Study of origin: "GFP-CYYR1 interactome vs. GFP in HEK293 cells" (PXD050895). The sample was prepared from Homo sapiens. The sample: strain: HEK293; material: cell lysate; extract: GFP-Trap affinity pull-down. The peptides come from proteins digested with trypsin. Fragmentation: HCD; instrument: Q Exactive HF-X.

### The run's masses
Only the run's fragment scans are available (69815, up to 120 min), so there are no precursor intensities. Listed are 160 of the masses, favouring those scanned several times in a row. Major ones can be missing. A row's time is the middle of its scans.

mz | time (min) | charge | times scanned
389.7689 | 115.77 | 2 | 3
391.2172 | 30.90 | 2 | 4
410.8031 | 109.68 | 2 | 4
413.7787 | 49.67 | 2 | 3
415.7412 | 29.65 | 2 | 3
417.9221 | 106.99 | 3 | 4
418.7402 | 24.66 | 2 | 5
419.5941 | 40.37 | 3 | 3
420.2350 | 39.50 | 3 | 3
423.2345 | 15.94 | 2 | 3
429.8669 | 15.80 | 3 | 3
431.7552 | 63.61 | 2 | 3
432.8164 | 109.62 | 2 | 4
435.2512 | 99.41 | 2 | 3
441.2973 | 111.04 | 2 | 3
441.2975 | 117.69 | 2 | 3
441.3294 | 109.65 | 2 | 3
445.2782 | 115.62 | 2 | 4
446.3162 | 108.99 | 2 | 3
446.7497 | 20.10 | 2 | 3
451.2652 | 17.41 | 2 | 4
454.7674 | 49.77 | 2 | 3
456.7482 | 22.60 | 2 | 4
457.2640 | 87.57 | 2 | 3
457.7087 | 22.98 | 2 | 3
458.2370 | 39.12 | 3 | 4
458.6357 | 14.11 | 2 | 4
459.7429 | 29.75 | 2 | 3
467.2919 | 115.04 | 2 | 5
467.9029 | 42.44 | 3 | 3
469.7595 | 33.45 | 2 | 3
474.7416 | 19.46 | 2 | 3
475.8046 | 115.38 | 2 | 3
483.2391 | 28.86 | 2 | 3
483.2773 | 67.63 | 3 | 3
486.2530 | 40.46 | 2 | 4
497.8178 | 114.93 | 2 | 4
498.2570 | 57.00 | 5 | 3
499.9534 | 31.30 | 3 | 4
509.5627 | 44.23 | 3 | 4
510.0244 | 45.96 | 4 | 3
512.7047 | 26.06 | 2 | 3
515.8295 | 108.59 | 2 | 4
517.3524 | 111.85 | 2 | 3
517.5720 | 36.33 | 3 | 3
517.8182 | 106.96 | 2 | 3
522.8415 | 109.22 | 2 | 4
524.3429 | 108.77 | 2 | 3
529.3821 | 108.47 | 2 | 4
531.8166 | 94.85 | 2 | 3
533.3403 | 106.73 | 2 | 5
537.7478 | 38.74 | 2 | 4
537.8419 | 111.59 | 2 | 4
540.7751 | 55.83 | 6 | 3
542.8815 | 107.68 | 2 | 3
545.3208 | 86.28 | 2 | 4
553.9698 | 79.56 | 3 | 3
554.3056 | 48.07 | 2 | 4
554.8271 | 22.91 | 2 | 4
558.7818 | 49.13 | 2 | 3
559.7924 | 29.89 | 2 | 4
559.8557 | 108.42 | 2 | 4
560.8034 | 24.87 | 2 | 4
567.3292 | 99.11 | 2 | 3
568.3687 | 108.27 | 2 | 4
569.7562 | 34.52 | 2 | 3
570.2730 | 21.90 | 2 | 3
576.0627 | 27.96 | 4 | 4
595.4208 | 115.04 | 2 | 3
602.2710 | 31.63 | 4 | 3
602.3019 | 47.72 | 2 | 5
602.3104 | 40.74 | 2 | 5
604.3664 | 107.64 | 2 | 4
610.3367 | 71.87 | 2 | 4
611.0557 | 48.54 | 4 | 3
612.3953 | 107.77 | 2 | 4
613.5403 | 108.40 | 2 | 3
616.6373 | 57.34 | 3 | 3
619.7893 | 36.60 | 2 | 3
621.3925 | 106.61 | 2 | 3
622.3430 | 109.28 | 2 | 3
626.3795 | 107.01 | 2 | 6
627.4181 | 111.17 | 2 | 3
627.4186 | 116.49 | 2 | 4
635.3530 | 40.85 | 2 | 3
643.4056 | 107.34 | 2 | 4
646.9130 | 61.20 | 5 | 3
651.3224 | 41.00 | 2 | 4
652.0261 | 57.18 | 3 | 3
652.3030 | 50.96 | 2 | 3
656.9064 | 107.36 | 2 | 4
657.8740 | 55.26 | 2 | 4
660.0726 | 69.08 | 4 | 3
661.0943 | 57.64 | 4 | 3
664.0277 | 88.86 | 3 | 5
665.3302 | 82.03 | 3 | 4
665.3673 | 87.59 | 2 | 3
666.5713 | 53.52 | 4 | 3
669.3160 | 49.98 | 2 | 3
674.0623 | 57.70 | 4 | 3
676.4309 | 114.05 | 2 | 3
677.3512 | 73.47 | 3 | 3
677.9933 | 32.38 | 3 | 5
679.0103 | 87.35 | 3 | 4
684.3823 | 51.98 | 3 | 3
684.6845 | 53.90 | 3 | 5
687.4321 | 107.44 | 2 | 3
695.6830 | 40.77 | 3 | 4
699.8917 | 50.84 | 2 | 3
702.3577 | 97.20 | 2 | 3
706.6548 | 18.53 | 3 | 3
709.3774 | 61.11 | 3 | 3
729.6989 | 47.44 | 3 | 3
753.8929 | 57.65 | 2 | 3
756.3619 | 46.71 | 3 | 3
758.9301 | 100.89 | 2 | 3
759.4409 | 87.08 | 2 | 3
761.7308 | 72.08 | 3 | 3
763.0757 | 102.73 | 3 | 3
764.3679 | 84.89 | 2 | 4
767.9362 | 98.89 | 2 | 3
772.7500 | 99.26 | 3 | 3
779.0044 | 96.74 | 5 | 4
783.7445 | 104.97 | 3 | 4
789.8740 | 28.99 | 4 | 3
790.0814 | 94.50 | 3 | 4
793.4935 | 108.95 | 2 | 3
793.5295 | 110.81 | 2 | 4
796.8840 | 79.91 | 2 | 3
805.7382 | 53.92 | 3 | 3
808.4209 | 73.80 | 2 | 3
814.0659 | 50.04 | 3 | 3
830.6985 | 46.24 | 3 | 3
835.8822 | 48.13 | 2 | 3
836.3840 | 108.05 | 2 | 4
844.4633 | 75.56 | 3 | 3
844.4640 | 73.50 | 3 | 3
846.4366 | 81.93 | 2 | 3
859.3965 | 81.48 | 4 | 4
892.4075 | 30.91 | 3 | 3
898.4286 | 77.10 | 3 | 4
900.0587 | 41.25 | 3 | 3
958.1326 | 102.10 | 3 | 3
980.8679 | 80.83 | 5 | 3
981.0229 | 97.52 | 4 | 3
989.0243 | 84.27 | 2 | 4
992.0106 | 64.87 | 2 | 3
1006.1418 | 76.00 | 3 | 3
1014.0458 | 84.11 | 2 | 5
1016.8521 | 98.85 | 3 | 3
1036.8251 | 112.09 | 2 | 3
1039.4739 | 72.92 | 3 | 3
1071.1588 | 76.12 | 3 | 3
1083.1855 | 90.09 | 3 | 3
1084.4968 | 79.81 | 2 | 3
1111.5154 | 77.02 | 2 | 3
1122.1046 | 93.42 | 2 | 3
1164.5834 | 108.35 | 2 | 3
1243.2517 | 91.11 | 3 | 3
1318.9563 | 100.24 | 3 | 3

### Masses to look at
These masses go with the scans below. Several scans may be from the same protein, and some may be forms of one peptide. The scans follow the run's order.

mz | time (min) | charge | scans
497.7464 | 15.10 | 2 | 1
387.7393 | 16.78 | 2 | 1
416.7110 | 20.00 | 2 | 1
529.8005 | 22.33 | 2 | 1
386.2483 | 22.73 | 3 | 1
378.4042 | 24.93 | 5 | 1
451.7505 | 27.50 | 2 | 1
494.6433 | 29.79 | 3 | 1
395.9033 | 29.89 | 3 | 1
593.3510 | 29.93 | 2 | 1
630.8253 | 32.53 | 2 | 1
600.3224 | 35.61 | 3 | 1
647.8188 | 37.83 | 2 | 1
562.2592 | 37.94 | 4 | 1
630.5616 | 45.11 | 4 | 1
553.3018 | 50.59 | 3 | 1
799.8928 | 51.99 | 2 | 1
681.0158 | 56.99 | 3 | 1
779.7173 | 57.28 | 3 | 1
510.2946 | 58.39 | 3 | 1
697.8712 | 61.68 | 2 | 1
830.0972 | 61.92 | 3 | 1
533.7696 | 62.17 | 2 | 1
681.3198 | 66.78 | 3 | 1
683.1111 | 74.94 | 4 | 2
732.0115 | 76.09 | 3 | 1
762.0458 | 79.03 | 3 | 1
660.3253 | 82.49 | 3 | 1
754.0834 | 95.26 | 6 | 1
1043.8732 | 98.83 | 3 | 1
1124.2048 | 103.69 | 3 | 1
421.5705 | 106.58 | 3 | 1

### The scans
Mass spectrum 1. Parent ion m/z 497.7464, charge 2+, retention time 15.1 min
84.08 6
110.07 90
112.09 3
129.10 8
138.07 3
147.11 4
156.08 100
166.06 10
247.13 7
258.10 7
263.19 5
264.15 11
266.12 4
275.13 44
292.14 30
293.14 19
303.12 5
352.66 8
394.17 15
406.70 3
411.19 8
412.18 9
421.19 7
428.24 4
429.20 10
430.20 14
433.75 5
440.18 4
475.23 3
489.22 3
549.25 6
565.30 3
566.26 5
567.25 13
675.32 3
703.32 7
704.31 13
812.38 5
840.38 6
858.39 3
Proposed peptide: unidentified

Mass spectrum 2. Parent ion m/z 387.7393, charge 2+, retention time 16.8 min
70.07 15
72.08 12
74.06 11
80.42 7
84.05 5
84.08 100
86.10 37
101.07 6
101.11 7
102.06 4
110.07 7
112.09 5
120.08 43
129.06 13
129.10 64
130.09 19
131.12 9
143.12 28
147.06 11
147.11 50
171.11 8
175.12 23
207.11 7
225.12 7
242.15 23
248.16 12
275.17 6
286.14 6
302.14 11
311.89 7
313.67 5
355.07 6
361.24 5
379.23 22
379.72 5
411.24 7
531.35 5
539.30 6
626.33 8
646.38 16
Proposed peptide: KDAVLTK (near certain)
Source protein: E3 ubiquitin-protein ligase BRE1B (RNF40, O75150) (or a close relative)
Fragment matches:
70.07 15 unknown
72.08 12 Imm-V
74.06 11 Imm-T
80.42 7 unknown
84.05 5 unknown
84.08 100 Imm-K-NH3
86.10 37 Imm-L/I
101.07 6 unknown
101.11 7 a(1)+
102.06 4 unknown
110.07 7 unknown
112.09 5 unknown
120.08 43 unknown
129.06 13 unknown
129.10 64 y(1)-H2O+
130.09 19 y(1)-NH3+
131.12 9 unknown
143.12 28 unknown
147.06 11 unknown
147.11 50 y(1)+
171.11 8 unknown
175.12 23 unknown
207.11 7 unknown
225.12 7 unknown
242.15 23 unknown
248.16 12 y(2)+
275.17 6 unknown
286.14 6 internal DAV
302.14 11 unknown
311.89 7 unknown
313.67 5 unknown
355.07 6 unknown
361.24 5 y(3)+
379.23 22 parent-NH3++
379.72 5 unknown
411.24 7 unknown
531.35 5 y(5)+
539.30 6 unknown
626.33 8 unknown
646.38 16 y(6)+

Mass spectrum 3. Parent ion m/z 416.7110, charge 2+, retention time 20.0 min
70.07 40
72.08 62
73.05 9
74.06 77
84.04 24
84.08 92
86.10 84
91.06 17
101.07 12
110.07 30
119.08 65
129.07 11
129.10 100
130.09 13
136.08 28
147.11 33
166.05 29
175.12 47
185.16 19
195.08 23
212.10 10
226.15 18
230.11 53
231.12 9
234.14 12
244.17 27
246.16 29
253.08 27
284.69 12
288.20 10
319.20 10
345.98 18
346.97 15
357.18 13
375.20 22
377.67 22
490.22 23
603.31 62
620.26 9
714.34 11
Proposed peptide: TQLDEAR (near certain)
Source protein: E3 ubiquitin-protein ligase BRE1B (RNF40, O75150)
Fragment matches:
70.07 40 unknown
72.08 62 unknown
73.05 9 unknown
74.06 77 a(1)+
84.04 24 Imm-E-H2O
84.08 92 unknown
86.10 84 Imm-L/I
91.06 17 unknown
101.07 12 Imm-Q
110.07 30 unknown
119.08 65 unknown
129.07 11 unknown
129.10 100 unknown
130.09 13 unknown
136.08 28 unknown
147.11 33 unknown
166.05 29 unknown
175.12 47 y(1)+
185.16 19 unknown
195.08 23 unknown
212.10 10 b(2)-H2O+
226.15 18 unknown
230.11 53 b(2)+
231.12 9 unknown
234.14 12 unknown
244.17 27 unknown
246.16 29 y(2)+
253.08 27 unknown
284.69 12 unknown
288.20 10 unknown
319.20 10 unknown
345.98 18 unknown
346.97 15 unknown
357.18 13 unknown
375.20 22 y(3)+
377.67 22 unknown
490.22 23 y(4)+
603.31 62 y(5)+
620.26 9 unknown
714.34 11 y(6)-NH3+

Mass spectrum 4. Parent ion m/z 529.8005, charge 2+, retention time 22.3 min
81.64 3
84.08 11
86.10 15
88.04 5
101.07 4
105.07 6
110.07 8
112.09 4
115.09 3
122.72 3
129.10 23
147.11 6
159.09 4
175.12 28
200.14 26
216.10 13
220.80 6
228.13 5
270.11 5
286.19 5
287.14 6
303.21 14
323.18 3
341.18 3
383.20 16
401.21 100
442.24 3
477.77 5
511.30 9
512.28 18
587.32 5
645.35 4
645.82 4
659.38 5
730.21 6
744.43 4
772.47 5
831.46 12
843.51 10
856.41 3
Proposed peptide: SQALELNKR (near certain)
Source protein: E3 ubiquitin-protein ligase BRE1B (RNF40, O75150)
Fragment matches:
81.64 3 unknown
84.08 11 Imm-K-NH3
86.10 15 Imm-L/I
88.04 5 unknown
101.07 4 Imm-Q
105.07 6 unknown
110.07 8 unknown
112.09 4 Imm-R-NH3
115.09 3 unknown
122.72 3 unknown
129.10 23 unknown
147.11 6 unknown
159.09 4 unknown
175.12 28 y(1)+
200.14 26 unknown
216.10 13 b(2)+
220.80 6 unknown
228.13 5 unknown
270.11 5 b(3)-NH3+
286.19 5 y(2)-NH3+
287.14 6 b(3)+
303.21 14 y(2)+
323.18 3 unknown
341.18 3 unknown
383.20 16 unknown
401.21 100 unknown
442.24 3 unknown
477.77 5 y(8)-NH3++
511.30 9 unknown
512.28 18 unknown
587.32 5 unknown
645.35 4 unknown
645.82 4 unknown
659.38 5 y(5)+
730.21 6 unknown
744.43 4 unknown
772.47 5 y(6)+
831.46 12 unknown
843.51 10 y(7)+
856.41 3 unknown

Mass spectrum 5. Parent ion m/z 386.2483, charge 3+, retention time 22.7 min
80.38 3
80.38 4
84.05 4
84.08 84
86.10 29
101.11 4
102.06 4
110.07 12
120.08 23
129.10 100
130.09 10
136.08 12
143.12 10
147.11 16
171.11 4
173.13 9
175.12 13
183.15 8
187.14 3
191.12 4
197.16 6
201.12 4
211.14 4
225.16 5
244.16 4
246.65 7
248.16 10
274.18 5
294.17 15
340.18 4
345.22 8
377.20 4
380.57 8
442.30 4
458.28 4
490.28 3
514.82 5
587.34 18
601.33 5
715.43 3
Proposed peptide: KLTVKPIETK (near certain)
Source protein: PSME3-interacting protein (PSME3IP1, Q9GZU8)
Fragment matches:
80.38 3 unknown
80.38 4 unknown
84.05 4 Imm-E-H2O
84.08 84 Imm-K-NH3
86.10 29 Imm-L/I
101.11 4 a(1)+
102.06 4 Imm-E
110.07 12 unknown
120.08 23 unknown
129.10 100 y(1)-H2O+
130.09 10 y(1)-NH3+
136.08 12 unknown
143.12 10 unknown
147.11 16 y(1)+
171.11 4 unknown
173.13 9 unknown
175.12 13 unknown
183.15 8 unknown
187.14 3 unknown
191.12 4 unknown
197.16 6 unknown
201.12 4 unknown
211.14 4 unknown
225.16 5 b(2)-NH3+
244.16 4 unknown
246.65 7 unknown
248.16 10 y(2)+
274.18 5 unknown
294.17 15 y(5)++
340.18 4 internal PIE
345.22 8 unknown
377.20 4 y(3)+
380.57 8 parent-NH3+++
442.30 4 b(4)+
458.28 4 y(8)++
490.28 3 y(4)+
514.82 5 y(9)++
587.34 18 y(5)+
601.33 5 unknown
715.43 3 y(6)+

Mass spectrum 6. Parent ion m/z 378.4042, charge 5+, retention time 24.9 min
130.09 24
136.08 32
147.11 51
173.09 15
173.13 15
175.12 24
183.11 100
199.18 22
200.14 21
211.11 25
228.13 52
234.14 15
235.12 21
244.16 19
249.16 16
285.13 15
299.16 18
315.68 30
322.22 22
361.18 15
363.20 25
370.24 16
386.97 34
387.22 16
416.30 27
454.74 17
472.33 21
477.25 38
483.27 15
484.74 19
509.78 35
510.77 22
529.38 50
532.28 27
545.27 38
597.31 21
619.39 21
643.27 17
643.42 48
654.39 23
Proposed peptide: EVDPLRIPPHHPHTSR (very likely)
Source protein: Proteasome inhibitor PI31 subunit (PSMF1, Q92530)
Fragment matches:
130.09 24 unknown
136.08 32 unknown
147.11 51 unknown
173.09 15 unknown
173.13 15 unknown
175.12 24 y(1)+
183.11 100 unknown
199.18 22 unknown
200.14 21 unknown
211.11 25 b(2)-H2O+
228.13 52 unknown
234.14 15 unknown
235.12 21 unknown
244.16 19 unknown
249.16 16 unknown
285.13 15 unknown
299.16 18 y(5)++
315.68 30 unknown
322.22 22 unknown
361.18 15 unknown
363.20 25 y(3)+
370.24 16 unknown
386.97 34 unknown
387.22 16 unknown
416.30 27 unknown
454.74 17 unknown
472.33 21 unknown
477.25 38 unknown
483.27 15 y(12)+++
484.74 19 y(8)++
509.78 35 unknown
510.77 22 unknown
529.38 50 unknown
532.28 27 unknown
545.27 38 unknown
597.31 21 y(5)+
619.39 21 unknown
643.27 17 unknown
643.42 48 unknown
654.39 23 unknown

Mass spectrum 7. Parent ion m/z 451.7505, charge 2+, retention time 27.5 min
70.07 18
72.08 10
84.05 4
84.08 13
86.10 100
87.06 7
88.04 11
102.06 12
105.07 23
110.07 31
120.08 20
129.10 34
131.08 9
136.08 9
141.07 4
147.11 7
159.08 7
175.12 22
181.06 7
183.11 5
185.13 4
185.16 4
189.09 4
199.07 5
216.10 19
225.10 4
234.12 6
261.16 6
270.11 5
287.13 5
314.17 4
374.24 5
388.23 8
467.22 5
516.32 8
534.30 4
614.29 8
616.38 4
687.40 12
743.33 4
Relative to scan 4, this peptide measures about 156.10 Da lighter. The peaks in common include scan 4's b(2)+ and b(3)+. Moved by the same mass: that scan's y(2)+ to 147.11 (y(1)+ here), y(7)+ to 687.40 (y(6)+ here).
Proposed peptide: SQALELNK (near certain)
Source protein: E3 ubiquitin-protein ligase BRE1B (RNF40, O75150)
Fragment matches:
70.07 18 unknown
72.08 10 unknown
84.05 4 Imm-E-H2O
84.08 13 Imm-K-NH3
86.10 100 Imm-L/I
87.06 7 Imm-N
88.04 11 unknown
102.06 12 Imm-E
105.07 23 unknown
110.07 31 unknown
120.08 20 unknown
129.10 34 y(1)-H2O+
131.08 9 unknown
136.08 9 unknown
141.07 4 unknown
147.11 7 y(1)+
159.08 7 unknown
175.12 22 unknown
181.06 7 unknown
183.11 5 unknown
185.13 4 unknown
185.16 4 unknown
189.09 4 unknown
199.07 5 b(2)-NH3+
216.10 19 b(2)+
225.10 4 unknown
234.12 6 unknown
261.16 6 y(2)+
270.11 5 b(3)-NH3+
287.13 5 b(3)+
314.17 4 internal ALE
374.24 5 y(3)+
388.23 8 unknown
467.22 5 unknown
516.32 8 unknown
534.30 4 unknown
614.29 8 unknown
616.38 4 unknown
687.40 12 y(6)+
743.33 4 unknown

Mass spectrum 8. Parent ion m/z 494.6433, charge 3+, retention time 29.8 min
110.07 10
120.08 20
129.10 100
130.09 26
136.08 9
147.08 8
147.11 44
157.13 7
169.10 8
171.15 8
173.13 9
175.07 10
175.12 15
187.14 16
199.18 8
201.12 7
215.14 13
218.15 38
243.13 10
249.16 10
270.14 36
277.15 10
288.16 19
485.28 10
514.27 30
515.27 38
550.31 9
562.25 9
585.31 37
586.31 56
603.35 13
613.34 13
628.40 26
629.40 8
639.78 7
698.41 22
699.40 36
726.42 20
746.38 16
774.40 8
Proposed peptide: SLRQQIKPAVTIK (near certain)
Source protein: COMM domain-containing protein 2 (COMMD2, Q86X83)
Fragment matches:
110.07 10 unknown
120.08 20 unknown
129.10 100 y(1)-H2O+
130.09 26 y(1)-NH3+
136.08 9 unknown
147.08 8 unknown
147.11 44 y(1)+
157.13 7 unknown
169.10 8 unknown
171.15 8 unknown
173.13 9 a(2)+
175.07 10 unknown
175.12 15 unknown
187.14 16 unknown
199.18 8 unknown
201.12 7 b(2)+
215.14 13 unknown
218.15 38 unknown
243.13 10 unknown
249.16 10 unknown
270.14 36 unknown
277.15 10 unknown
288.16 19 unknown
485.28 10 b(4)+
514.27 30 unknown
515.27 38 unknown
550.31 9 unknown
562.25 9 unknown
585.31 37 unknown
586.31 56 unknown
603.35 13 b(11)-NH3++
613.34 13 b(5)+
628.40 26 y(6)+
629.40 8 unknown
639.78 7 unknown
698.41 22 unknown
699.40 36 unknown
726.42 20 b(6)+
746.38 16 unknown
774.40 8 unknown

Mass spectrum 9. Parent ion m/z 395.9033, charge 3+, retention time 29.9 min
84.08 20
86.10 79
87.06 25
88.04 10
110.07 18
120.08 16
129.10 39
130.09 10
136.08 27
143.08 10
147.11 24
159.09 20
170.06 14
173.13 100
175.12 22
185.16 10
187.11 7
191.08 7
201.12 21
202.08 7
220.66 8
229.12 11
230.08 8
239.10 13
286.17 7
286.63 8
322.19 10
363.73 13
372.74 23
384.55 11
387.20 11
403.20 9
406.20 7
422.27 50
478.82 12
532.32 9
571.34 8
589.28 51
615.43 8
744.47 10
Proposed peptide: NDLVEALKRK (near certain)
Source protein: F-actin-capping protein subunit beta (CAPZB, P47756)
Fragment matches:
84.08 20 Imm-K-NH3
86.10 79 Imm-L/I
87.06 25 a(1)+
88.04 10 Imm-D
110.07 18 unknown
120.08 16 unknown
129.10 39 y(1)-H2O+
130.09 10 y(1)-NH3+
136.08 27 unknown
143.08 10 unknown
147.11 24 y(1)+
159.09 20 unknown
170.06 14 unknown
173.13 100 unknown
175.12 22 unknown
185.16 10 unknown
187.11 7 unknown
191.08 7 unknown
201.12 21 unknown
202.08 7 a(2)+
220.66 8 unknown
229.12 11 unknown
230.08 8 b(2)+
239.10 13 unknown
286.17 7 unknown
286.63 8 unknown
322.19 10 unknown
363.73 13 y(6)-H2O++
372.74 23 y(6)++
384.55 11 unknown
387.20 11 unknown
403.20 9 unknown
406.20 7 unknown
422.27 50 y(7)++
478.82 12 y(8)++
532.32 9 unknown
571.34 8 unknown
589.28 51 unknown
615.43 8 y(5)+
744.47 10 y(6)+

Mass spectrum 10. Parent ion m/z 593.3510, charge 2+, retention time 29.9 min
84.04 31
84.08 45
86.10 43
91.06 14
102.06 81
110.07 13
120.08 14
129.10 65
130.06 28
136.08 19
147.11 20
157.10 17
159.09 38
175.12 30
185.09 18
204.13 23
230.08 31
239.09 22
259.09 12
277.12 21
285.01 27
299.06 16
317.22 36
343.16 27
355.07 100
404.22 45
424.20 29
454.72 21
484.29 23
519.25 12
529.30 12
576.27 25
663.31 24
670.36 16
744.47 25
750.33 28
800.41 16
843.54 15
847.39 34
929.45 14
The same neutral mass as scan 9, at another charge and at about the same time. Recurring here: scan 9's b(2)+, y(1)+ and y(6)+.
Proposed peptide: NDLVEALKRK (very likely)
Source protein: F-actin-capping protein subunit beta (CAPZB, P47756)
Fragment matches:
84.04 31 Imm-E-H2O
84.08 45 Imm-K-NH3
86.10 43 Imm-L/I
91.06 14 unknown
102.06 81 Imm-E
110.07 13 unknown
120.08 14 unknown
129.10 65 y(1)-H2O+
130.06 28 unknown
136.08 19 unknown
147.11 20 y(1)+
157.10 17 unknown
159.09 38 unknown
175.12 30 unknown
185.09 18 unknown
204.13 23 unknown
230.08 31 b(2)+
239.09 22 unknown
259.09 12 unknown
277.12 21 unknown
285.01 27 unknown
299.06 16 unknown
317.22 36 unknown
343.16 27 b(3)+
355.07 100 unknown
404.22 45 unknown
424.20 29 unknown
454.72 21 unknown
484.29 23 unknown
519.25 12 unknown
529.30 12 unknown
576.27 25 unknown
663.31 24 unknown
670.36 16 unknown
744.47 25 y(6)+
750.33 28 unknown
800.41 16 unknown
843.54 15 y(7)+
847.39 34 unknown
929.45 14 unknown

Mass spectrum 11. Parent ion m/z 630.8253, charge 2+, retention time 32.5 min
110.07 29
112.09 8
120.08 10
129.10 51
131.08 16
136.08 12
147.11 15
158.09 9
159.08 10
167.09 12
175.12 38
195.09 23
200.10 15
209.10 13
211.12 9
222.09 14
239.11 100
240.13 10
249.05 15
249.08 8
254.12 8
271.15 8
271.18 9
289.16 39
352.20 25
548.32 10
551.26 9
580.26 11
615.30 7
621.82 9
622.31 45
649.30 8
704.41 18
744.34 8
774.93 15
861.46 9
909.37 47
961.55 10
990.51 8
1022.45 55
Proposed peptide: NREVISWGSGR (very likely)
Source protein: Ataxin-2 (ATXN2, Q99700)
Fragment matches:
110.07 29 unknown
112.09 8 Imm-R-NH3
120.08 10 unknown
129.10 51 unknown
131.08 16 unknown
136.08 12 unknown
147.11 15 unknown
158.09 9 y(1)-NH3+
159.08 10 unknown
167.09 12 unknown
175.12 38 y(1)+
195.09 23 unknown
200.10 15 unknown
209.10 13 unknown
211.12 9 unknown
222.09 14 unknown
239.11 100 unknown
240.13 10 unknown
249.05 15 unknown
249.08 8 unknown
254.12 8 b(2)-NH3+
271.15 8 b(2)+
271.18 9 unknown
289.16 39 unknown
352.20 25 unknown
548.32 10 unknown
551.26 9 unknown
580.26 11 unknown
615.30 7 unknown
621.82 9 parent-H2O++
622.31 45 parent-NH3++
649.30 8 y(6)+
704.41 18 unknown
744.34 8 unknown
774.93 15 unknown
861.46 9 y(8)+
909.37 47 unknown
961.55 10 unknown
990.51 8 y(9)+
1022.45 55 unknown

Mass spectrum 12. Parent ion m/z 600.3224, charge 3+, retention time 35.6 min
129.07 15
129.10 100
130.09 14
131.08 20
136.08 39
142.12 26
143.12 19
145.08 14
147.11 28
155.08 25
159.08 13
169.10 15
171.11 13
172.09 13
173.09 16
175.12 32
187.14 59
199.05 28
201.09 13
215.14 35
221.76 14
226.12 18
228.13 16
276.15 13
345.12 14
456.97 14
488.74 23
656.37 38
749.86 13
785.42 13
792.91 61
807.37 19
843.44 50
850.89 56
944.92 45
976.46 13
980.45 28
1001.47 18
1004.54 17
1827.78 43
Proposed peptide: ITSADGHIESSALLKEK (very likely)
Source protein: Isoform 2 of Oxidation resistance protein 1 (OXR1, Q8N573-2) (or a close relative)
Fragment matches:
129.07 15 unknown
129.10 100 y(1)-H2O+
130.09 14 y(1)-NH3+
131.08 20 unknown
136.08 39 unknown
142.12 26 unknown
143.12 19 unknown
145.08 14 unknown
147.11 28 y(1)+
155.08 25 unknown
159.08 13 unknown
169.10 15 unknown
171.11 13 unknown
172.09 13 unknown
173.09 16 unknown
175.12 32 unknown
187.14 59 a(2)+
199.05 28 unknown
201.09 13 unknown
215.14 35 b(2)+
221.76 14 unknown
226.12 18 unknown
228.13 16 unknown
276.15 13 y(2)+
345.12 14 unknown
456.97 14 unknown
488.74 23 unknown
656.37 38 y(12)++
749.86 13 unknown
785.42 13 unknown
792.91 61 y(15)++
807.37 19 unknown
843.44 50 y(16)++
850.89 56 unknown
944.92 45 unknown
976.46 13 unknown
980.45 28 unknown
1001.47 18 unknown
1004.54 17 unknown
1827.78 43 unknown

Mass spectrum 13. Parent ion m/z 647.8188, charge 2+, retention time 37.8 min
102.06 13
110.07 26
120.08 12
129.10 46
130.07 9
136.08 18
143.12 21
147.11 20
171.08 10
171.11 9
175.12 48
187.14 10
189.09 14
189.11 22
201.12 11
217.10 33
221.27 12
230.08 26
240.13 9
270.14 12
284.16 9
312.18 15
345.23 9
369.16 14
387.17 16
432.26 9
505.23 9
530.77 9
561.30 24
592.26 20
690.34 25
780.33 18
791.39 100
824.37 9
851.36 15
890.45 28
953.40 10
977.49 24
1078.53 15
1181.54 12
Proposed peptide: LCTSVTESEVAR (near certain)
Source protein: Mitochondrial-processing peptidase subunit beta (PMPCB, O75439)
Fragment matches:
102.06 13 Imm-E
110.07 26 unknown
120.08 12 unknown
129.10 46 unknown
130.07 9 unknown
136.08 18 unknown
143.12 21 internal VA-CO
147.11 20 unknown
171.08 10 internal TS-H2O
171.11 9 internal VA
175.12 48 y(1)+
187.14 10 unknown
189.09 14 internal TS
189.11 22 a(2)+
201.12 11 internal VT
217.10 33 b(2)+
221.27 12 unknown
230.08 26 unknown
240.13 9 unknown
270.14 12 unknown
284.16 9 unknown
312.18 15 unknown
345.23 9 y(3)+
369.16 14 unknown
387.17 16 b(4)-H2O+
432.26 9 unknown
505.23 9 unknown
530.77 9 y(10)-H2O++
561.30 24 y(5)+
592.26 20 unknown
690.34 25 y(6)+
780.33 18 unknown
791.39 100 y(7)+
824.37 9 unknown
851.36 15 unknown
890.45 28 y(8)+
953.40 10 unknown
977.49 24 y(9)+
1078.53 15 y(10)+
1181.54 12 y(11)+

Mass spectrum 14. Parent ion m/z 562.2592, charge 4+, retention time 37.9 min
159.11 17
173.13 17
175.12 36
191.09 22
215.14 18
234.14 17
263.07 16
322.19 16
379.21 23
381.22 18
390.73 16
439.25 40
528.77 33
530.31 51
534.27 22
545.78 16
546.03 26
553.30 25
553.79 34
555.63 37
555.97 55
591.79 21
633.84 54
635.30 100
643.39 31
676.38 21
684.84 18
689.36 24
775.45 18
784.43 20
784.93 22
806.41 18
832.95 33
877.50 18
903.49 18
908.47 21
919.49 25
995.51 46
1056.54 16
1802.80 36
Proposed peptide: QM[+15.9949]EKDETVSDCSPHIANIGR (very likely)
Source protein: F-actin-capping protein subunit beta (CAPZB, P47756)
Fragment matches:
159.11 17 unknown
173.13 17 unknown
175.12 36 y(1)+
191.09 22 unknown
215.14 18 unknown
234.14 17 unknown
263.07 16 unknown
322.19 16 internal HIA
379.21 23 unknown
381.22 18 unknown
390.73 16 y(7)++
439.25 40 y(8)++
528.77 33 unknown
530.31 51 y(5)+
534.27 22 y(10)++
545.78 16 unknown
546.03 26 unknown
553.30 25 unknown
553.79 34 unknown
555.63 37 unknown
555.97 55 unknown
591.79 21 y(11)++
633.84 54 unknown
635.30 100 y(12)++
643.39 31 y(6)+
676.38 21 unknown
684.84 18 y(13)++
689.36 24 unknown
775.45 18 unknown
784.43 20 unknown
784.93 22 unknown
806.41 18 unknown
832.95 33 unknown
877.50 18 y(8)+
903.49 18 unknown
908.47 21 unknown
919.49 25 unknown
995.51 46 unknown
1056.54 16 unknown
1802.80 36 unknown

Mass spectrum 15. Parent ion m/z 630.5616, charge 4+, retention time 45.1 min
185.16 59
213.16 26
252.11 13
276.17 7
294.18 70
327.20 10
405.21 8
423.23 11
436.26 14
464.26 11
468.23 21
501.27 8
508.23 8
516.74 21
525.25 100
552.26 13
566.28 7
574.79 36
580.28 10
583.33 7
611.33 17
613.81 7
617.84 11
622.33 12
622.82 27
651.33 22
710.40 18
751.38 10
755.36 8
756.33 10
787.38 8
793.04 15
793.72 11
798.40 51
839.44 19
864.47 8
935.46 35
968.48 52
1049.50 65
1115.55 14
Proposed peptide: AALIREYEDNDEVHIEVHNPR (very likely)
Source protein: Cleavage and polyadenylation specificity factor subunit 3 (CPSF3, Q9UKF6)
Fragment matches:
185.16 59 unknown
213.16 26 unknown
252.11 13 unknown
276.17 7 unknown
294.18 70 unknown
327.20 10 unknown
405.21 8 unknown
423.23 11 unknown
436.26 14 unknown
464.26 11 unknown
468.23 21 unknown
501.27 8 y(8)++
508.23 8 unknown
516.74 21 unknown
525.25 100 y(13)+++
552.26 13 unknown
566.28 7 unknown
574.79 36 unknown
580.28 10 unknown
583.33 7 unknown
611.33 17 unknown
613.81 7 unknown
617.84 11 unknown
622.33 12 unknown
622.82 27 unknown
651.33 22 unknown
710.40 18 unknown
751.38 10 y(6)+
755.36 8 y(18)+++
756.33 10 unknown
787.38 8 y(13)++
793.04 15 unknown
793.72 11 unknown
798.40 51 unknown
839.44 19 unknown
864.47 8 y(7)+
935.46 35 unknown
968.48 52 unknown
1049.50 65 unknown
1115.55 14 unknown
Probably mixed in: LVNHFVEEFK [z=2] - b(2)+ = 213.16, y(2)+ = 294.18, b(3)+ = 327.20, y(3)+ = 423.23, b(4)+ = 464.26, y(4)+ = 552.26, b(5)+ = 611.33, y(5)+ = 651.33, b(6)+ = 710.40, y(6)+ = 798.40, b(7)+ = 839.44, y(7)+ = 935.46, b(8)+ = 968.48, y(8)+ = 1049.50, b(9)+ = 1115.55

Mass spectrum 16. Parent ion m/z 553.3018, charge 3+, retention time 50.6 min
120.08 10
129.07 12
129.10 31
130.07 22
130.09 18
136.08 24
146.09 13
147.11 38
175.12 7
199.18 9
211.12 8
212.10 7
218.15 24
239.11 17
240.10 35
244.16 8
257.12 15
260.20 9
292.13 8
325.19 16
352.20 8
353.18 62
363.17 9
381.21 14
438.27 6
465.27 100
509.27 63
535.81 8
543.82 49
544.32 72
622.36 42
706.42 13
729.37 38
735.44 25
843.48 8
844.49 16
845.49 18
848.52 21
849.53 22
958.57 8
Proposed peptide: RGGMIVDPLRSGFPR (toss-up)
Source protein: Proteasome inhibitor PI31 subunit (PSMF1, Q92530), if the peptide is right
Fragment matches:
120.08 10 Imm-F
129.07 12 unknown
129.10 31 unknown
130.07 22 unknown
130.09 18 unknown
136.08 24 unknown
146.09 13 unknown
147.11 38 unknown
175.12 7 y(1)+
199.18 9 unknown
211.12 8 unknown
212.10 7 unknown
218.15 24 unknown
239.11 17 unknown
240.10 35 unknown
244.16 8 unknown
257.12 15 unknown
260.20 9 unknown
292.13 8 unknown
325.19 16 unknown
352.20 8 unknown
353.18 62 unknown
363.17 9 unknown
381.21 14 unknown
438.27 6 unknown
465.27 100 y(8)++
509.27 63 unknown
535.81 8 unknown
543.82 49 unknown
544.32 72 unknown
622.36 42 unknown
706.42 13 unknown
729.37 38 b(7)+
735.44 25 unknown
843.48 8 unknown
844.49 16 unknown
845.49 18 unknown
848.52 21 unknown
849.53 22 unknown
958.57 8 unknown

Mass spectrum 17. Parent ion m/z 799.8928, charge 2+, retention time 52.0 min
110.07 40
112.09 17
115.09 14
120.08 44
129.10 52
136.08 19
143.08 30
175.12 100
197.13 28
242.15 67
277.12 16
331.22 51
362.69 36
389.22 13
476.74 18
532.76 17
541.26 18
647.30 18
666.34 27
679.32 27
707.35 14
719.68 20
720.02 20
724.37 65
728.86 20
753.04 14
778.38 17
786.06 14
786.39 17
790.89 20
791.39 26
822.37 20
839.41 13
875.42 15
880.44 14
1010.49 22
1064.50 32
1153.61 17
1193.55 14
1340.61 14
Proposed peptide: AAVFEEIDTYERR (near certain)
Source protein: Enhancer of mRNA-decapping protein 3 (EDC3, Q96F86)
Fragment matches:
110.07 40 unknown
112.09 17 Imm-R-NH3
115.09 14 a(2)+
120.08 44 Imm-F
129.10 52 unknown
136.08 19 Imm-Y
143.08 30 b(2)+
175.12 100 y(1)+
197.13 28 unknown
242.15 67 b(3)+
277.12 16 internal FE
331.22 51 y(2)+
362.69 36 unknown
389.22 13 b(4)+
476.74 18 y(7)++
532.76 17 unknown
541.26 18 y(8)++
647.30 18 b(6)+
666.34 27 unknown
679.32 27 y(10)++
707.35 14 y(5)-NH3+
719.68 20 unknown
720.02 20 unknown
724.37 65 y(5)+
728.86 20 y(11)++
753.04 14 unknown
778.38 17 unknown
786.06 14 unknown
786.39 17 unknown
790.89 20 parent-H2O++
791.39 26 parent-H2O++ isotope
822.37 20 y(6)-NH3+
839.41 13 y(6)+
875.42 15 b(8)+
880.44 14 unknown
1010.49 22 unknown
1064.50 32 y(8)-NH3+
1153.61 17 unknown
1193.55 14 unknown
1340.61 14 y(10)-NH3+

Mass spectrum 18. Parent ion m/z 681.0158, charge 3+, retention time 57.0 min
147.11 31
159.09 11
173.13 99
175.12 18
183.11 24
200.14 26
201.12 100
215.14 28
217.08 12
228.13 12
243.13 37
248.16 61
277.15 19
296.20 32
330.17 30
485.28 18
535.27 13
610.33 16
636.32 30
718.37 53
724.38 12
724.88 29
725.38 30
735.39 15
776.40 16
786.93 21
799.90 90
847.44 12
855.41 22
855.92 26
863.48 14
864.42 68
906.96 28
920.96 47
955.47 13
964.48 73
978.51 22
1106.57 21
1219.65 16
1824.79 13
Proposed peptide: ISLEYSELQDKVTSAETK (near certain)
Source protein: E3 ubiquitin-protein ligase BRE1B (RNF40, O75150)
Fragment matches:
147.11 31 y(1)+
159.09 11 unknown
173.13 99 a(2)+
175.12 18 unknown
183.11 24 b(2)-H2O+
200.14 26 unknown
201.12 100 b(2)+
215.14 28 internal LE-CO
217.08 12 internal SE
228.13 12 unknown
243.13 37 internal LE
248.16 61 y(2)+
277.15 19 unknown
296.20 32 b(3)-H2O+
330.17 30 internal SLE
485.28 18 unknown
535.27 13 y(5)+
610.33 16 y(11)++
636.32 30 y(6)+
718.37 53 y(13)++
724.38 12 unknown
724.88 29 unknown
725.38 30 unknown
735.39 15 y(7)+
776.40 16 unknown
786.93 21 unknown
799.90 90 y(14)++
847.44 12 unknown
855.41 22 y(15)-H2O++
855.92 26 y(15)-H2O++ isotope
863.48 14 y(8)+
864.42 68 y(15)++
906.96 28 unknown
920.96 47 y(16)++
955.47 13 y(17)-H2O++
964.48 73 y(17)++
978.51 22 y(9)+
1106.57 21 y(10)+
1219.65 16 y(11)+
1824.79 13 unknown

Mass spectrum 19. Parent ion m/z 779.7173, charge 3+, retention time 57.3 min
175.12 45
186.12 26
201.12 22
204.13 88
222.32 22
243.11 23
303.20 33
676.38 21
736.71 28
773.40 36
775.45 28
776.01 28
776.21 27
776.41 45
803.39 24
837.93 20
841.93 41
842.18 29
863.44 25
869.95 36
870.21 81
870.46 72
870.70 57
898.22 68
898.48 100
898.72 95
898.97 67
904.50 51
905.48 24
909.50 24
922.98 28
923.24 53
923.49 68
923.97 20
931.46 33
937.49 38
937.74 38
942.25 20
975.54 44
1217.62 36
Proposed peptide: SSGASSESVQTVNQAEVESLTVK (very likely)
Source protein: Isoform 2 of Oxidation resistance protein 1 (OXR1, Q8N573-2) (or a close relative)
Fragment matches:
175.12 45 unknown
186.12 26 unknown
201.12 22 unknown
204.13 88 unknown
222.32 22 unknown
243.11 23 unknown
303.20 33 unknown
676.38 21 y(6)+
736.71 28 unknown
773.40 36 y(14)++
775.45 28 y(7)+
776.01 28 unknown
776.21 27 unknown
776.41 45 unknown
803.39 24 unknown
837.93 20 unknown
841.93 41 unknown
842.18 29 unknown
863.44 25 unknown
869.95 36 unknown
870.21 81 unknown
870.46 72 unknown
870.70 57 unknown
898.22 68 unknown
898.48 100 unknown
898.72 95 unknown
898.97 67 unknown
904.50 51 y(8)+
905.48 24 unknown
909.50 24 unknown
922.98 28 unknown
923.24 53 unknown
923.49 68 unknown
923.97 20 unknown
931.46 33 unknown
937.49 38 unknown
937.74 38 unknown
942.25 20 unknown
975.54 44 y(9)+
1217.62 36 y(11)+

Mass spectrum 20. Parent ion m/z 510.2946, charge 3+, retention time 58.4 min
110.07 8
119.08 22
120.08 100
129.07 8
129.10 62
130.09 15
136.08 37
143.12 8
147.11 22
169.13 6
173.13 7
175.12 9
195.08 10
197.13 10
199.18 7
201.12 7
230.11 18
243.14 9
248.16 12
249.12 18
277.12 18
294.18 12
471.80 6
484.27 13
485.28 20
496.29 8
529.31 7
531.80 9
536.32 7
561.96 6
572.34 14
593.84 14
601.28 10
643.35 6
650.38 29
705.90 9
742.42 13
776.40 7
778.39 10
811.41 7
Proposed peptide: TQLDEARGLLLATK (very likely)
Source protein: E3 ubiquitin-protein ligase BRE1B (RNF40, O75150)
Fragment matches:
110.07 8 unknown
119.08 22 unknown
120.08 100 unknown
129.07 8 unknown
129.10 62 y(1)-H2O+
130.09 15 y(1)-NH3+
136.08 37 unknown
143.12 8 unknown
147.11 22 y(1)+
169.13 6 unknown
173.13 7 unknown
175.12 9 unknown
195.08 10 unknown
197.13 10 unknown
199.18 7 unknown
201.12 7 unknown
230.11 18 b(2)+
243.14 9 unknown
248.16 12 y(2)+
249.12 18 unknown
277.12 18 unknown
294.18 12 unknown
471.80 6 y(9)++
484.27 13 unknown
485.28 20 unknown
496.29 8 unknown
529.31 7 unknown
531.80 9 unknown
536.32 7 y(10)++
561.96 6 unknown
572.34 14 unknown
593.84 14 y(11)++
601.28 10 unknown
643.35 6 unknown
650.38 29 y(12)++
705.90 9 y(13)-NH3++
742.42 13 unknown
776.40 7 unknown
778.39 10 unknown
811.41 7 unknown

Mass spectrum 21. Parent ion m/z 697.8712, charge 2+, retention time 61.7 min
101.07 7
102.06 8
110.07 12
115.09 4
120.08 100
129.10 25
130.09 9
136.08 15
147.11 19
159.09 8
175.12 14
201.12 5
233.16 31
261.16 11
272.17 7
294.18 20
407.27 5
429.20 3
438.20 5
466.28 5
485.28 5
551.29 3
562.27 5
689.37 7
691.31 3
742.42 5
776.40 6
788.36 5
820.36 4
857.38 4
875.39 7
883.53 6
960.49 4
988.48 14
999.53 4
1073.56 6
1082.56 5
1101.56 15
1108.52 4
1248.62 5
Proposed peptide: REEIMESILFK (near certain)
Source protein: Ataxin-2 (ATXN2, Q99700)
Fragment matches:
101.07 7 unknown
102.06 8 Imm-E
110.07 12 unknown
115.09 4 unknown
120.08 100 Imm-F
129.10 25 y(1)-H2O+
130.09 9 y(1)-NH3+
136.08 15 unknown
147.11 19 y(1)+
159.09 8 unknown
175.12 14 unknown
201.12 5 internal SI
233.16 31 internal LF-CO
261.16 11 internal LF
272.17 7 unknown
294.18 20 y(2)+
407.27 5 y(3)+
429.20 3 b(7)-H2O++
438.20 5 b(7)++
466.28 5 unknown
485.28 5 unknown
551.29 3 unknown
562.27 5 unknown
689.37 7 parent-NH3++
691.31 3 unknown
742.42 5 unknown
776.40 6 unknown
788.36 5 b(6)+
820.36 4 unknown
857.38 4 b(7)-H2O+
875.39 7 b(7)+
883.53 6 unknown
960.49 4 unknown
988.48 14 b(8)+
999.53 4 unknown
1073.56 6 a(9)+
1082.56 5 unknown
1101.56 15 b(9)+
1108.52 4 unknown
1248.62 5 b(10)+

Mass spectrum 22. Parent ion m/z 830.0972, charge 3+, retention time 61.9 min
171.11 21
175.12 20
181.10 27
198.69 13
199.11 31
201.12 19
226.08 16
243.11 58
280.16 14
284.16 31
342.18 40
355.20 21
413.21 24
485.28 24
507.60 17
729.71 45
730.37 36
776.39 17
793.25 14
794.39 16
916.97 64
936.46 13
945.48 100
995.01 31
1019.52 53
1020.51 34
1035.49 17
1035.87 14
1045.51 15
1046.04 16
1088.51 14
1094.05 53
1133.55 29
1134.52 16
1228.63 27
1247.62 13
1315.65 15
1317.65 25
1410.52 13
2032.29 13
Proposed peptide: TSLPTVGPSGLYSPSTNRGPIQMK (very likely)
Source protein: Activating transcription factor 7-interacting protein 1 (ATF7IP, Q6VMQ6)
Fragment matches:
171.11 21 unknown
175.12 20 unknown
181.10 27 unknown
198.69 13 unknown
199.11 31 unknown
201.12 19 unknown
226.08 16 unknown
243.11 58 unknown
280.16 14 unknown
284.16 31 b(3)-H2O+
342.18 40 unknown
355.20 21 internal PTVG
413.21 24 unknown
485.28 24 unknown
507.60 17 unknown
729.71 45 unknown
730.37 36 unknown
776.39 17 unknown
793.25 14 unknown
794.39 16 unknown
916.97 64 y(17)++
936.46 13 y(18)-H2O++
945.48 100 y(18)++
995.01 31 y(19)++
1019.52 53 unknown
1020.51 34 unknown
1035.49 17 unknown
1035.87 14 unknown
1045.51 15 y(20)++
1046.04 16 unknown
1088.51 14 unknown
1094.05 53 y(21)++
1133.55 29 unknown
1134.52 16 unknown
1228.63 27 y(11)+
1247.62 13 unknown
1315.65 15 y(12)+
1317.65 25 unknown
1410.52 13 unknown
2032.29 13 unknown

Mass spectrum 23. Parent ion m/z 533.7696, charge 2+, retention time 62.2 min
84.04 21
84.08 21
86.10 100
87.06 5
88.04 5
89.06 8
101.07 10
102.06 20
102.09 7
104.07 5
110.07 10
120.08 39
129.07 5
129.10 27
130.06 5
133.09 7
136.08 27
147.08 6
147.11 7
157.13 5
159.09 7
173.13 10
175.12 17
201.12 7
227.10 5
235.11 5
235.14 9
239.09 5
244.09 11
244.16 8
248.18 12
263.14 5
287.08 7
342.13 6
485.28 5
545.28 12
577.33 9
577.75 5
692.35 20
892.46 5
Proposed peptide: SSSLFSPWR (near certain)
Source protein: Vasculin-like protein 1 (GPBP1L1, Q9HC44)
Fragment matches:
84.04 21 unknown
84.08 21 unknown
86.10 100 Imm-L/I
87.06 5 unknown
88.04 5 unknown
89.06 8 unknown
101.07 10 unknown
102.06 20 unknown
102.09 7 unknown
104.07 5 unknown
110.07 10 unknown
120.08 39 Imm-F
129.07 5 unknown
129.10 27 unknown
130.06 5 unknown
133.09 7 unknown
136.08 27 unknown
147.08 6 a(2)+
147.11 7 unknown
157.13 5 unknown
159.09 7 Imm-W
173.13 10 internal SL-CO
175.12 17 y(1)+
201.12 7 internal SL
227.10 5 unknown
235.11 5 internal FS
235.14 9 unknown
239.09 5 unknown
244.09 11 b(3)-H2O+
244.16 8 unknown
248.18 12 unknown
263.14 5 unknown
287.08 7 unknown
342.13 6 unknown
485.28 5 unknown
545.28 12 y(4)+
577.33 9 unknown
577.75 5 unknown
692.35 20 y(5)+
892.46 5 y(7)+

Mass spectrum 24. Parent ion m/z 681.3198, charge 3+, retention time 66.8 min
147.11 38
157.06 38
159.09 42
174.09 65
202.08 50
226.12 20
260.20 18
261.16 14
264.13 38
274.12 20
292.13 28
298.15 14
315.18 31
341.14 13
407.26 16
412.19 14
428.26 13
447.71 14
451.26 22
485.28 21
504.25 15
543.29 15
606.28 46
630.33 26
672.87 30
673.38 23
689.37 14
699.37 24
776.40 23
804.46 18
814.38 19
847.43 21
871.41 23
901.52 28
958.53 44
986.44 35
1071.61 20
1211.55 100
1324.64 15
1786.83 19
Proposed peptide: NSSDWKIPQDGDYEFLK (near certain)
Source protein: Serine/threonine-protein kinase 4 (STK4, Q13043)
Fragment matches:
147.11 38 y(1)+
157.06 38 unknown
159.09 42 Imm-W
174.09 65 a(2)+
202.08 50 b(2)+
226.12 20 internal PQ
260.20 18 y(2)+
261.16 14 unknown
264.13 38 unknown
274.12 20 unknown
292.13 28 unknown
298.15 14 unknown
315.18 31 internal WK
341.14 13 internal PQD
407.26 16 y(3)+
412.19 14 unknown
428.26 13 internal WKI
447.71 14 unknown
451.26 22 unknown
485.28 21 unknown
504.25 15 unknown
543.29 15 internal DWKI
606.28 46 y(10)++
630.33 26 unknown
672.87 30 unknown
673.38 23 unknown
689.37 14 unknown
699.37 24 y(5)+
776.40 23 unknown
804.46 18 unknown
814.38 19 b(7)-NH3+
847.43 21 unknown
871.41 23 y(7)+
901.52 28 unknown
958.53 44 unknown
986.44 35 y(8)+
1071.61 20 unknown
1211.55 100 y(10)+
1324.64 15 y(11)+
1786.83 19 unknown

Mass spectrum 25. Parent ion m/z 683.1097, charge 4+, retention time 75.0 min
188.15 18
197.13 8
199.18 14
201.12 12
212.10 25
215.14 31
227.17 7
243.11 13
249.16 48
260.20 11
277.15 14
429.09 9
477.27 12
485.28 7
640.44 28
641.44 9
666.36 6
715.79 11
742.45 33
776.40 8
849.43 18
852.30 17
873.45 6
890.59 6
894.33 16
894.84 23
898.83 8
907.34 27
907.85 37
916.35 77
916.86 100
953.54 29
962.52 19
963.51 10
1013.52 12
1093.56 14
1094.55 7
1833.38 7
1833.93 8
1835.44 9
Proposed peptide: LYNQGKPVNFDDYGDIHIPAVILK (toss-up)
Source protein: Rho GTPase-activating protein 8 (ARHGAP8, P85298), if the peptide is right
Fragment matches:
188.15 18 unknown
197.13 8 unknown
199.18 14 unknown
201.12 12 unknown
212.10 25 unknown
215.14 31 unknown
227.17 7 unknown
243.11 13 unknown
249.16 48 a(2)+
260.20 11 y(2)+
277.15 14 b(2)+
429.09 9 unknown
477.27 12 unknown
485.28 7 unknown
640.44 28 y(6)+
641.44 9 unknown
666.36 6 unknown
715.79 11 unknown
742.45 33 unknown
776.40 8 y(14)-NH3++
849.43 18 unknown
852.30 17 unknown
873.45 6 unknown
890.59 6 y(8)+
894.33 16 unknown
894.84 23 unknown
898.83 8 unknown
907.34 27 unknown
907.85 37 unknown
916.35 77 unknown
916.86 100 unknown
953.54 29 unknown
962.52 19 unknown
963.51 10 unknown
1013.52 12 y(18)++
1093.56 14 unknown
1094.55 7 unknown
1833.38 7 unknown
1833.93 8 unknown
1835.44 9 unknown

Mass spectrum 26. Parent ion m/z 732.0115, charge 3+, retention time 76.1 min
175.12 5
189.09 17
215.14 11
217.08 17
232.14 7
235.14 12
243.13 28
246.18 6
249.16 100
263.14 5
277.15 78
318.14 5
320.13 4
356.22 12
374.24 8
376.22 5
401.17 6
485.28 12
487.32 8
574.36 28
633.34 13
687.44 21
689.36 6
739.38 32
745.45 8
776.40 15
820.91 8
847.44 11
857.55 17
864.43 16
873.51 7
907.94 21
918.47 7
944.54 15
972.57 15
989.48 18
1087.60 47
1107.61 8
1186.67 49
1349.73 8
Proposed peptide: SEYSSYPDINFNRLFEGR (very likely)
Source protein: Poly(ADP-ribose) glycohydrolase (PARG, Q86W56)
Fragment matches:
175.12 5 y(1)+
189.09 17 a(2)+
215.14 11 unknown
217.08 17 b(2)+
232.14 7 y(2)+
235.14 12 unknown
243.13 28 unknown
246.18 6 unknown
249.16 100 unknown
263.14 5 unknown
277.15 78 unknown
318.14 5 unknown
320.13 4 unknown
356.22 12 unknown
374.24 8 unknown
376.22 5 unknown
401.17 6 unknown
485.28 12 unknown
487.32 8 unknown
574.36 28 unknown
633.34 13 y(10)++
687.44 21 unknown
689.36 6 unknown
739.38 32 y(12)++
745.45 8 unknown
776.40 15 unknown
820.91 8 y(13)++
847.44 11 unknown
857.55 17 unknown
864.43 16 y(14)++
873.51 7 unknown
907.94 21 y(15)++
918.47 7 unknown
944.54 15 unknown
972.57 15 unknown
989.48 18 y(16)++
1087.60 47 unknown
1107.61 8 unknown
1186.67 49 unknown
1349.73 8 unknown

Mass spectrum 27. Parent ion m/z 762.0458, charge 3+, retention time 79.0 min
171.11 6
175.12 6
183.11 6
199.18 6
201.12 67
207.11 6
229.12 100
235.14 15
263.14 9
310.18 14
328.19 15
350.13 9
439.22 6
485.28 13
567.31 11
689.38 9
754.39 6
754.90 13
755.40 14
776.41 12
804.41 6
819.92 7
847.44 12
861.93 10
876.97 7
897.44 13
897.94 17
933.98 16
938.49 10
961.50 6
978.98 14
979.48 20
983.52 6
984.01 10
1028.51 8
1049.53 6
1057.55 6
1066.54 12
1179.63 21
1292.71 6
Proposed peptide: VEVYADADEILQEEIKEYK (near certain)
Source protein: E3 ubiquitin-protein ligase BRE1B (RNF40, O75150)
Fragment matches:
171.11 6 unknown
175.12 6 unknown
183.11 6 unknown
199.18 6 unknown
201.12 67 a(2)+
207.11 6 unknown
229.12 100 b(2)+
235.14 15 internal VY-CO
263.14 9 internal VY
310.18 14 y(2)+
328.19 15 b(3)+
350.13 9 internal YAD
439.22 6 y(3)+
485.28 13 unknown
567.31 11 y(4)+
689.38 9 unknown
754.39 6 unknown
754.90 13 unknown
755.40 14 unknown
776.41 12 unknown
804.41 6 y(13)++
819.92 7 unknown
847.44 12 unknown
861.93 10 y(14)++
876.97 7 unknown
897.44 13 y(15)++
897.94 17 y(15)++ isotope
933.98 16 unknown
938.49 10 y(7)+
961.50 6 unknown
978.98 14 y(16)++
979.48 20 b(17)-NH3++
983.52 6 unknown
984.01 10 unknown
1028.51 8 y(17)++
1049.53 6 unknown
1057.55 6 unknown
1066.54 12 y(8)+
1179.63 21 y(9)+
1292.71 6 y(10)+

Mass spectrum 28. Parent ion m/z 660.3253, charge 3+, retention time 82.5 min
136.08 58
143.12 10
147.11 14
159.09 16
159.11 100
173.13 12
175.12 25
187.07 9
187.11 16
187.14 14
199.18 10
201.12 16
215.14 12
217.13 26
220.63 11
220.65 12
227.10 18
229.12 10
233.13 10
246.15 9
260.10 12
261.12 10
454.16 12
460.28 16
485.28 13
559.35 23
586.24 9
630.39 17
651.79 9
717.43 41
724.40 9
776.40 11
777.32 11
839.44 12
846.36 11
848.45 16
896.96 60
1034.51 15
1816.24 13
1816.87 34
Proposed peptide: MLDPEPYVGEMSAVTLAR (near certain)
Source protein: Cullin-associated NEDD8-dissociated protein 2 (CAND2, O75155)
Fragment matches:
136.08 58 Imm-Y
143.12 10 unknown
147.11 14 unknown
159.09 16 unknown
159.11 100 unknown
173.13 12 unknown
175.12 25 y(1)+
187.07 9 unknown
187.11 16 unknown
187.14 14 unknown
199.18 10 unknown
201.12 16 unknown
215.14 12 unknown
217.13 26 a(2)+
220.63 11 unknown
220.65 12 unknown
227.10 18 unknown
229.12 10 unknown
233.13 10 unknown
246.15 9 y(2)+
260.10 12 unknown
261.12 10 unknown
454.16 12 unknown
460.28 16 y(4)+
485.28 13 unknown
559.35 23 y(5)+
586.24 9 b(5)+
630.39 17 y(6)+
651.79 9 unknown
717.43 41 y(7)+
724.40 9 unknown
776.40 11 unknown
777.32 11 unknown
839.44 12 unknown
846.36 11 b(7)+
848.45 16 y(8)+
896.96 60 unknown
1034.51 15 y(10)+
1816.24 13 unknown
1816.87 34 unknown

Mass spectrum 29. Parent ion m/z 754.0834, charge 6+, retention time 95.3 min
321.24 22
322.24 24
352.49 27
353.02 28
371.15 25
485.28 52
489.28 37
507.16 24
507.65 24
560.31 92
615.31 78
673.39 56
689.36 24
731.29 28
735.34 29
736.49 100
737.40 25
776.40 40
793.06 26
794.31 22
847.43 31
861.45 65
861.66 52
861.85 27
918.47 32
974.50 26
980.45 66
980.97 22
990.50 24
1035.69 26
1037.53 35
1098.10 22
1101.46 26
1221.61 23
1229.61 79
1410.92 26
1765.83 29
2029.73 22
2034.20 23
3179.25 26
Proposed peptide: no confident match

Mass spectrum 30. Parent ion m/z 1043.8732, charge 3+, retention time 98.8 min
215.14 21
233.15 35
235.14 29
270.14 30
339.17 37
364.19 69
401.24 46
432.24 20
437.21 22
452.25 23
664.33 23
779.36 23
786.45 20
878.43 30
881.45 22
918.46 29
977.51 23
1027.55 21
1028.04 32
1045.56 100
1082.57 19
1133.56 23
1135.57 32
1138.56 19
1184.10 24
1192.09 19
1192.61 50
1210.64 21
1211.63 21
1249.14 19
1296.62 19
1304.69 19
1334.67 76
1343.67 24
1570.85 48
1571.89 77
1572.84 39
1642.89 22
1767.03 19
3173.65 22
Proposed peptide: TVYVGNLNSQTTTADQLLEFFKQVGEVK (toss-up)
Source protein: Splicing regulatory glutamine/lysine-rich protein 1 (SREK1, Q8WXA9), if the peptide is right
Fragment matches:
215.14 21 unknown
233.15 35 unknown
235.14 29 unknown
270.14 30 unknown
339.17 37 unknown
364.19 69 b(3)+
401.24 46 unknown
432.24 20 y(4)+
437.21 22 unknown
452.25 23 unknown
664.33 23 unknown
779.36 23 unknown
786.45 20 unknown
878.43 30 unknown
881.45 22 unknown
918.46 29 unknown
977.51 23 unknown
1027.55 21 y(18)++
1028.04 32 y(18)++ isotope
1045.56 100 unknown
1082.57 19 y(19)-H2O++
1133.56 23 unknown
1135.57 32 unknown
1138.56 19 unknown
1184.10 24 unknown
1192.09 19 y(21)++
1192.61 50 unknown
1210.64 21 y(10)+
1211.63 21 unknown
1249.14 19 unknown
1296.62 19 unknown
1304.69 19 unknown
1334.67 76 unknown
1343.67 24 unknown
1570.85 48 unknown
1571.89 77 unknown
1572.84 39 unknown
1642.89 22 unknown
1767.03 19 unknown
3173.65 22 unknown

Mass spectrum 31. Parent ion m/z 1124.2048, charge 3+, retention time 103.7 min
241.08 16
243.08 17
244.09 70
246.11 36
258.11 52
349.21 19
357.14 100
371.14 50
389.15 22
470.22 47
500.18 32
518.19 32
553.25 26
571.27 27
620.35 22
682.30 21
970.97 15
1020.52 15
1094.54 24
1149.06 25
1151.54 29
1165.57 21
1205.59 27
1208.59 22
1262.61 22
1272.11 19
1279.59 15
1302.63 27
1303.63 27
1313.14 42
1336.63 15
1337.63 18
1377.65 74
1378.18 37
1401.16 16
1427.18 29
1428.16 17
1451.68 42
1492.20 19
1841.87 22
Proposed peptide: unknown

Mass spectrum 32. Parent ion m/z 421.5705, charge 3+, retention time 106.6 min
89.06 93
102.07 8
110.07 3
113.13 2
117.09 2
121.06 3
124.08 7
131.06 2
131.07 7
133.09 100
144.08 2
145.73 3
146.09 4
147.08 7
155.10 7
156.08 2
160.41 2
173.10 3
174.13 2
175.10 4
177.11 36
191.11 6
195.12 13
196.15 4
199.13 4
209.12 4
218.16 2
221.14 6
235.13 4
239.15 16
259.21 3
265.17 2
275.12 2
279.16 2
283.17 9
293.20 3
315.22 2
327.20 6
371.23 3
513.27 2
Proposed peptide: EVWKQAGKGLF (long shot)
Fragment matches: nothing assigned

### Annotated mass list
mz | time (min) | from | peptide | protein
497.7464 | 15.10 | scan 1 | unknown | -
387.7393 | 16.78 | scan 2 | KDAVLTK | RNF40 (or a close relative)
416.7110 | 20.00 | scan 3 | TQLDEAR | RNF40
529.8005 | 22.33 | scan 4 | SQALELNKR | RNF40
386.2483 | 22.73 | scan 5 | KLTVKPIETK | PSME3IP1
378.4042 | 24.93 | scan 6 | EVDPLRIPPHHPHTSR | PSMF1
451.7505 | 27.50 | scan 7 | SQALELNK | RNF40
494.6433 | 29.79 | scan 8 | SLRQQIKPAVTIK | COMMD2
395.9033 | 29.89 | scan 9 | NDLVEALKRK | CAPZB
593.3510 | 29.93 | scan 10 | NDLVEALKRK | CAPZB
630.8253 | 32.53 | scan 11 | NREVISWGSGR | ATXN2
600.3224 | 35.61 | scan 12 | ITSADGHIESSALLKEK | OXR1 (or a close relative)
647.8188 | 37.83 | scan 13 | LCTSVTESEVAR | PMPCB
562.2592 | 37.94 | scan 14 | QM[+15.9949]EKDETVSDCSPHIANIGR | CAPZB
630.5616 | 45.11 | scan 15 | AALIREYEDNDEVHIEVHNPR | CPSF3
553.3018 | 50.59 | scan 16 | RGGMIVDPLRSGFPR (uncertain) | PSMF1, if the peptide is right
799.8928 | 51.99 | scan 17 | AAVFEEIDTYERR | EDC3
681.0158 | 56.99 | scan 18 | ISLEYSELQDKVTSAETK | RNF40
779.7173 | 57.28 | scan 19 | SSGASSESVQTVNQAEVESLTVK | OXR1 (or a close relative)
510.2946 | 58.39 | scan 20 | TQLDEARGLLLATK | RNF40
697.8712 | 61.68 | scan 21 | REEIMESILFK | ATXN2
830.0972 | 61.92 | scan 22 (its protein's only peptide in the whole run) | TSLPTVGPSGLYSPSTNRGPIQMK | ATF7IP (rests on one peptide)
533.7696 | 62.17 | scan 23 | SSSLFSPWR | GPBP1L1
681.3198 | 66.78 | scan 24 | NSSDWKIPQDGDYEFLK | STK4
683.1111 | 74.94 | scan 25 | LYNQGKPVNFDDYGDIHIPAVILK (uncertain) | ARHGAP8, if the peptide is right
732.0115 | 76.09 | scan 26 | SEYSSYPDINFNRLFEGR | PARG
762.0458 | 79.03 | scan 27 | VEVYADADEILQEEIKEYK | RNF40
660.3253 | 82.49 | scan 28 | MLDPEPYVGEMSAVTLAR | CAND2
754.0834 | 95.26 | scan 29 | unknown | -
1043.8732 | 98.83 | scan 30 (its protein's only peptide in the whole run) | TVYVGNLNSQTTTADQLLEFFKQVGEVK (uncertain) | SREK1, if the peptide is right (rests on one peptide)
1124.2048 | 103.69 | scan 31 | unknown | -
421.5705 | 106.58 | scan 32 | EVWKQAGKGLF (only a guess) | -

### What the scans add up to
- Scans 2, 3, 4, 7, 18, 20 and 27: 7 peptides of E3 ubiquitin-protein ligase BRE1B (RNF40, O75150). These scans cover residues 254-271, 407-420, 853-861, 925-943 and 956-962 of its 1001 residues. 1 of the peptides could also come from a close relative.
- Scans 9, 10 and 14: 2 peptides of F-actin-capping protein subunit beta (CAPZB, P47756). These scans cover residues 196-215 and 260-269 of its 272 residues.
- Scans 11 and 21: 2 peptides of Ataxin-2 (ATXN2, Q99700). These scans cover residues 321-331 and 500-510 of its 1313 residues.
- Scans 12 and 19: 2 peptides of Isoform 2 of Oxidation resistance protein 1 (OXR1, Q8N573-2). These scans cover residues 355-377 and 526-542 of its 839 residues. Each could also come from a close relative.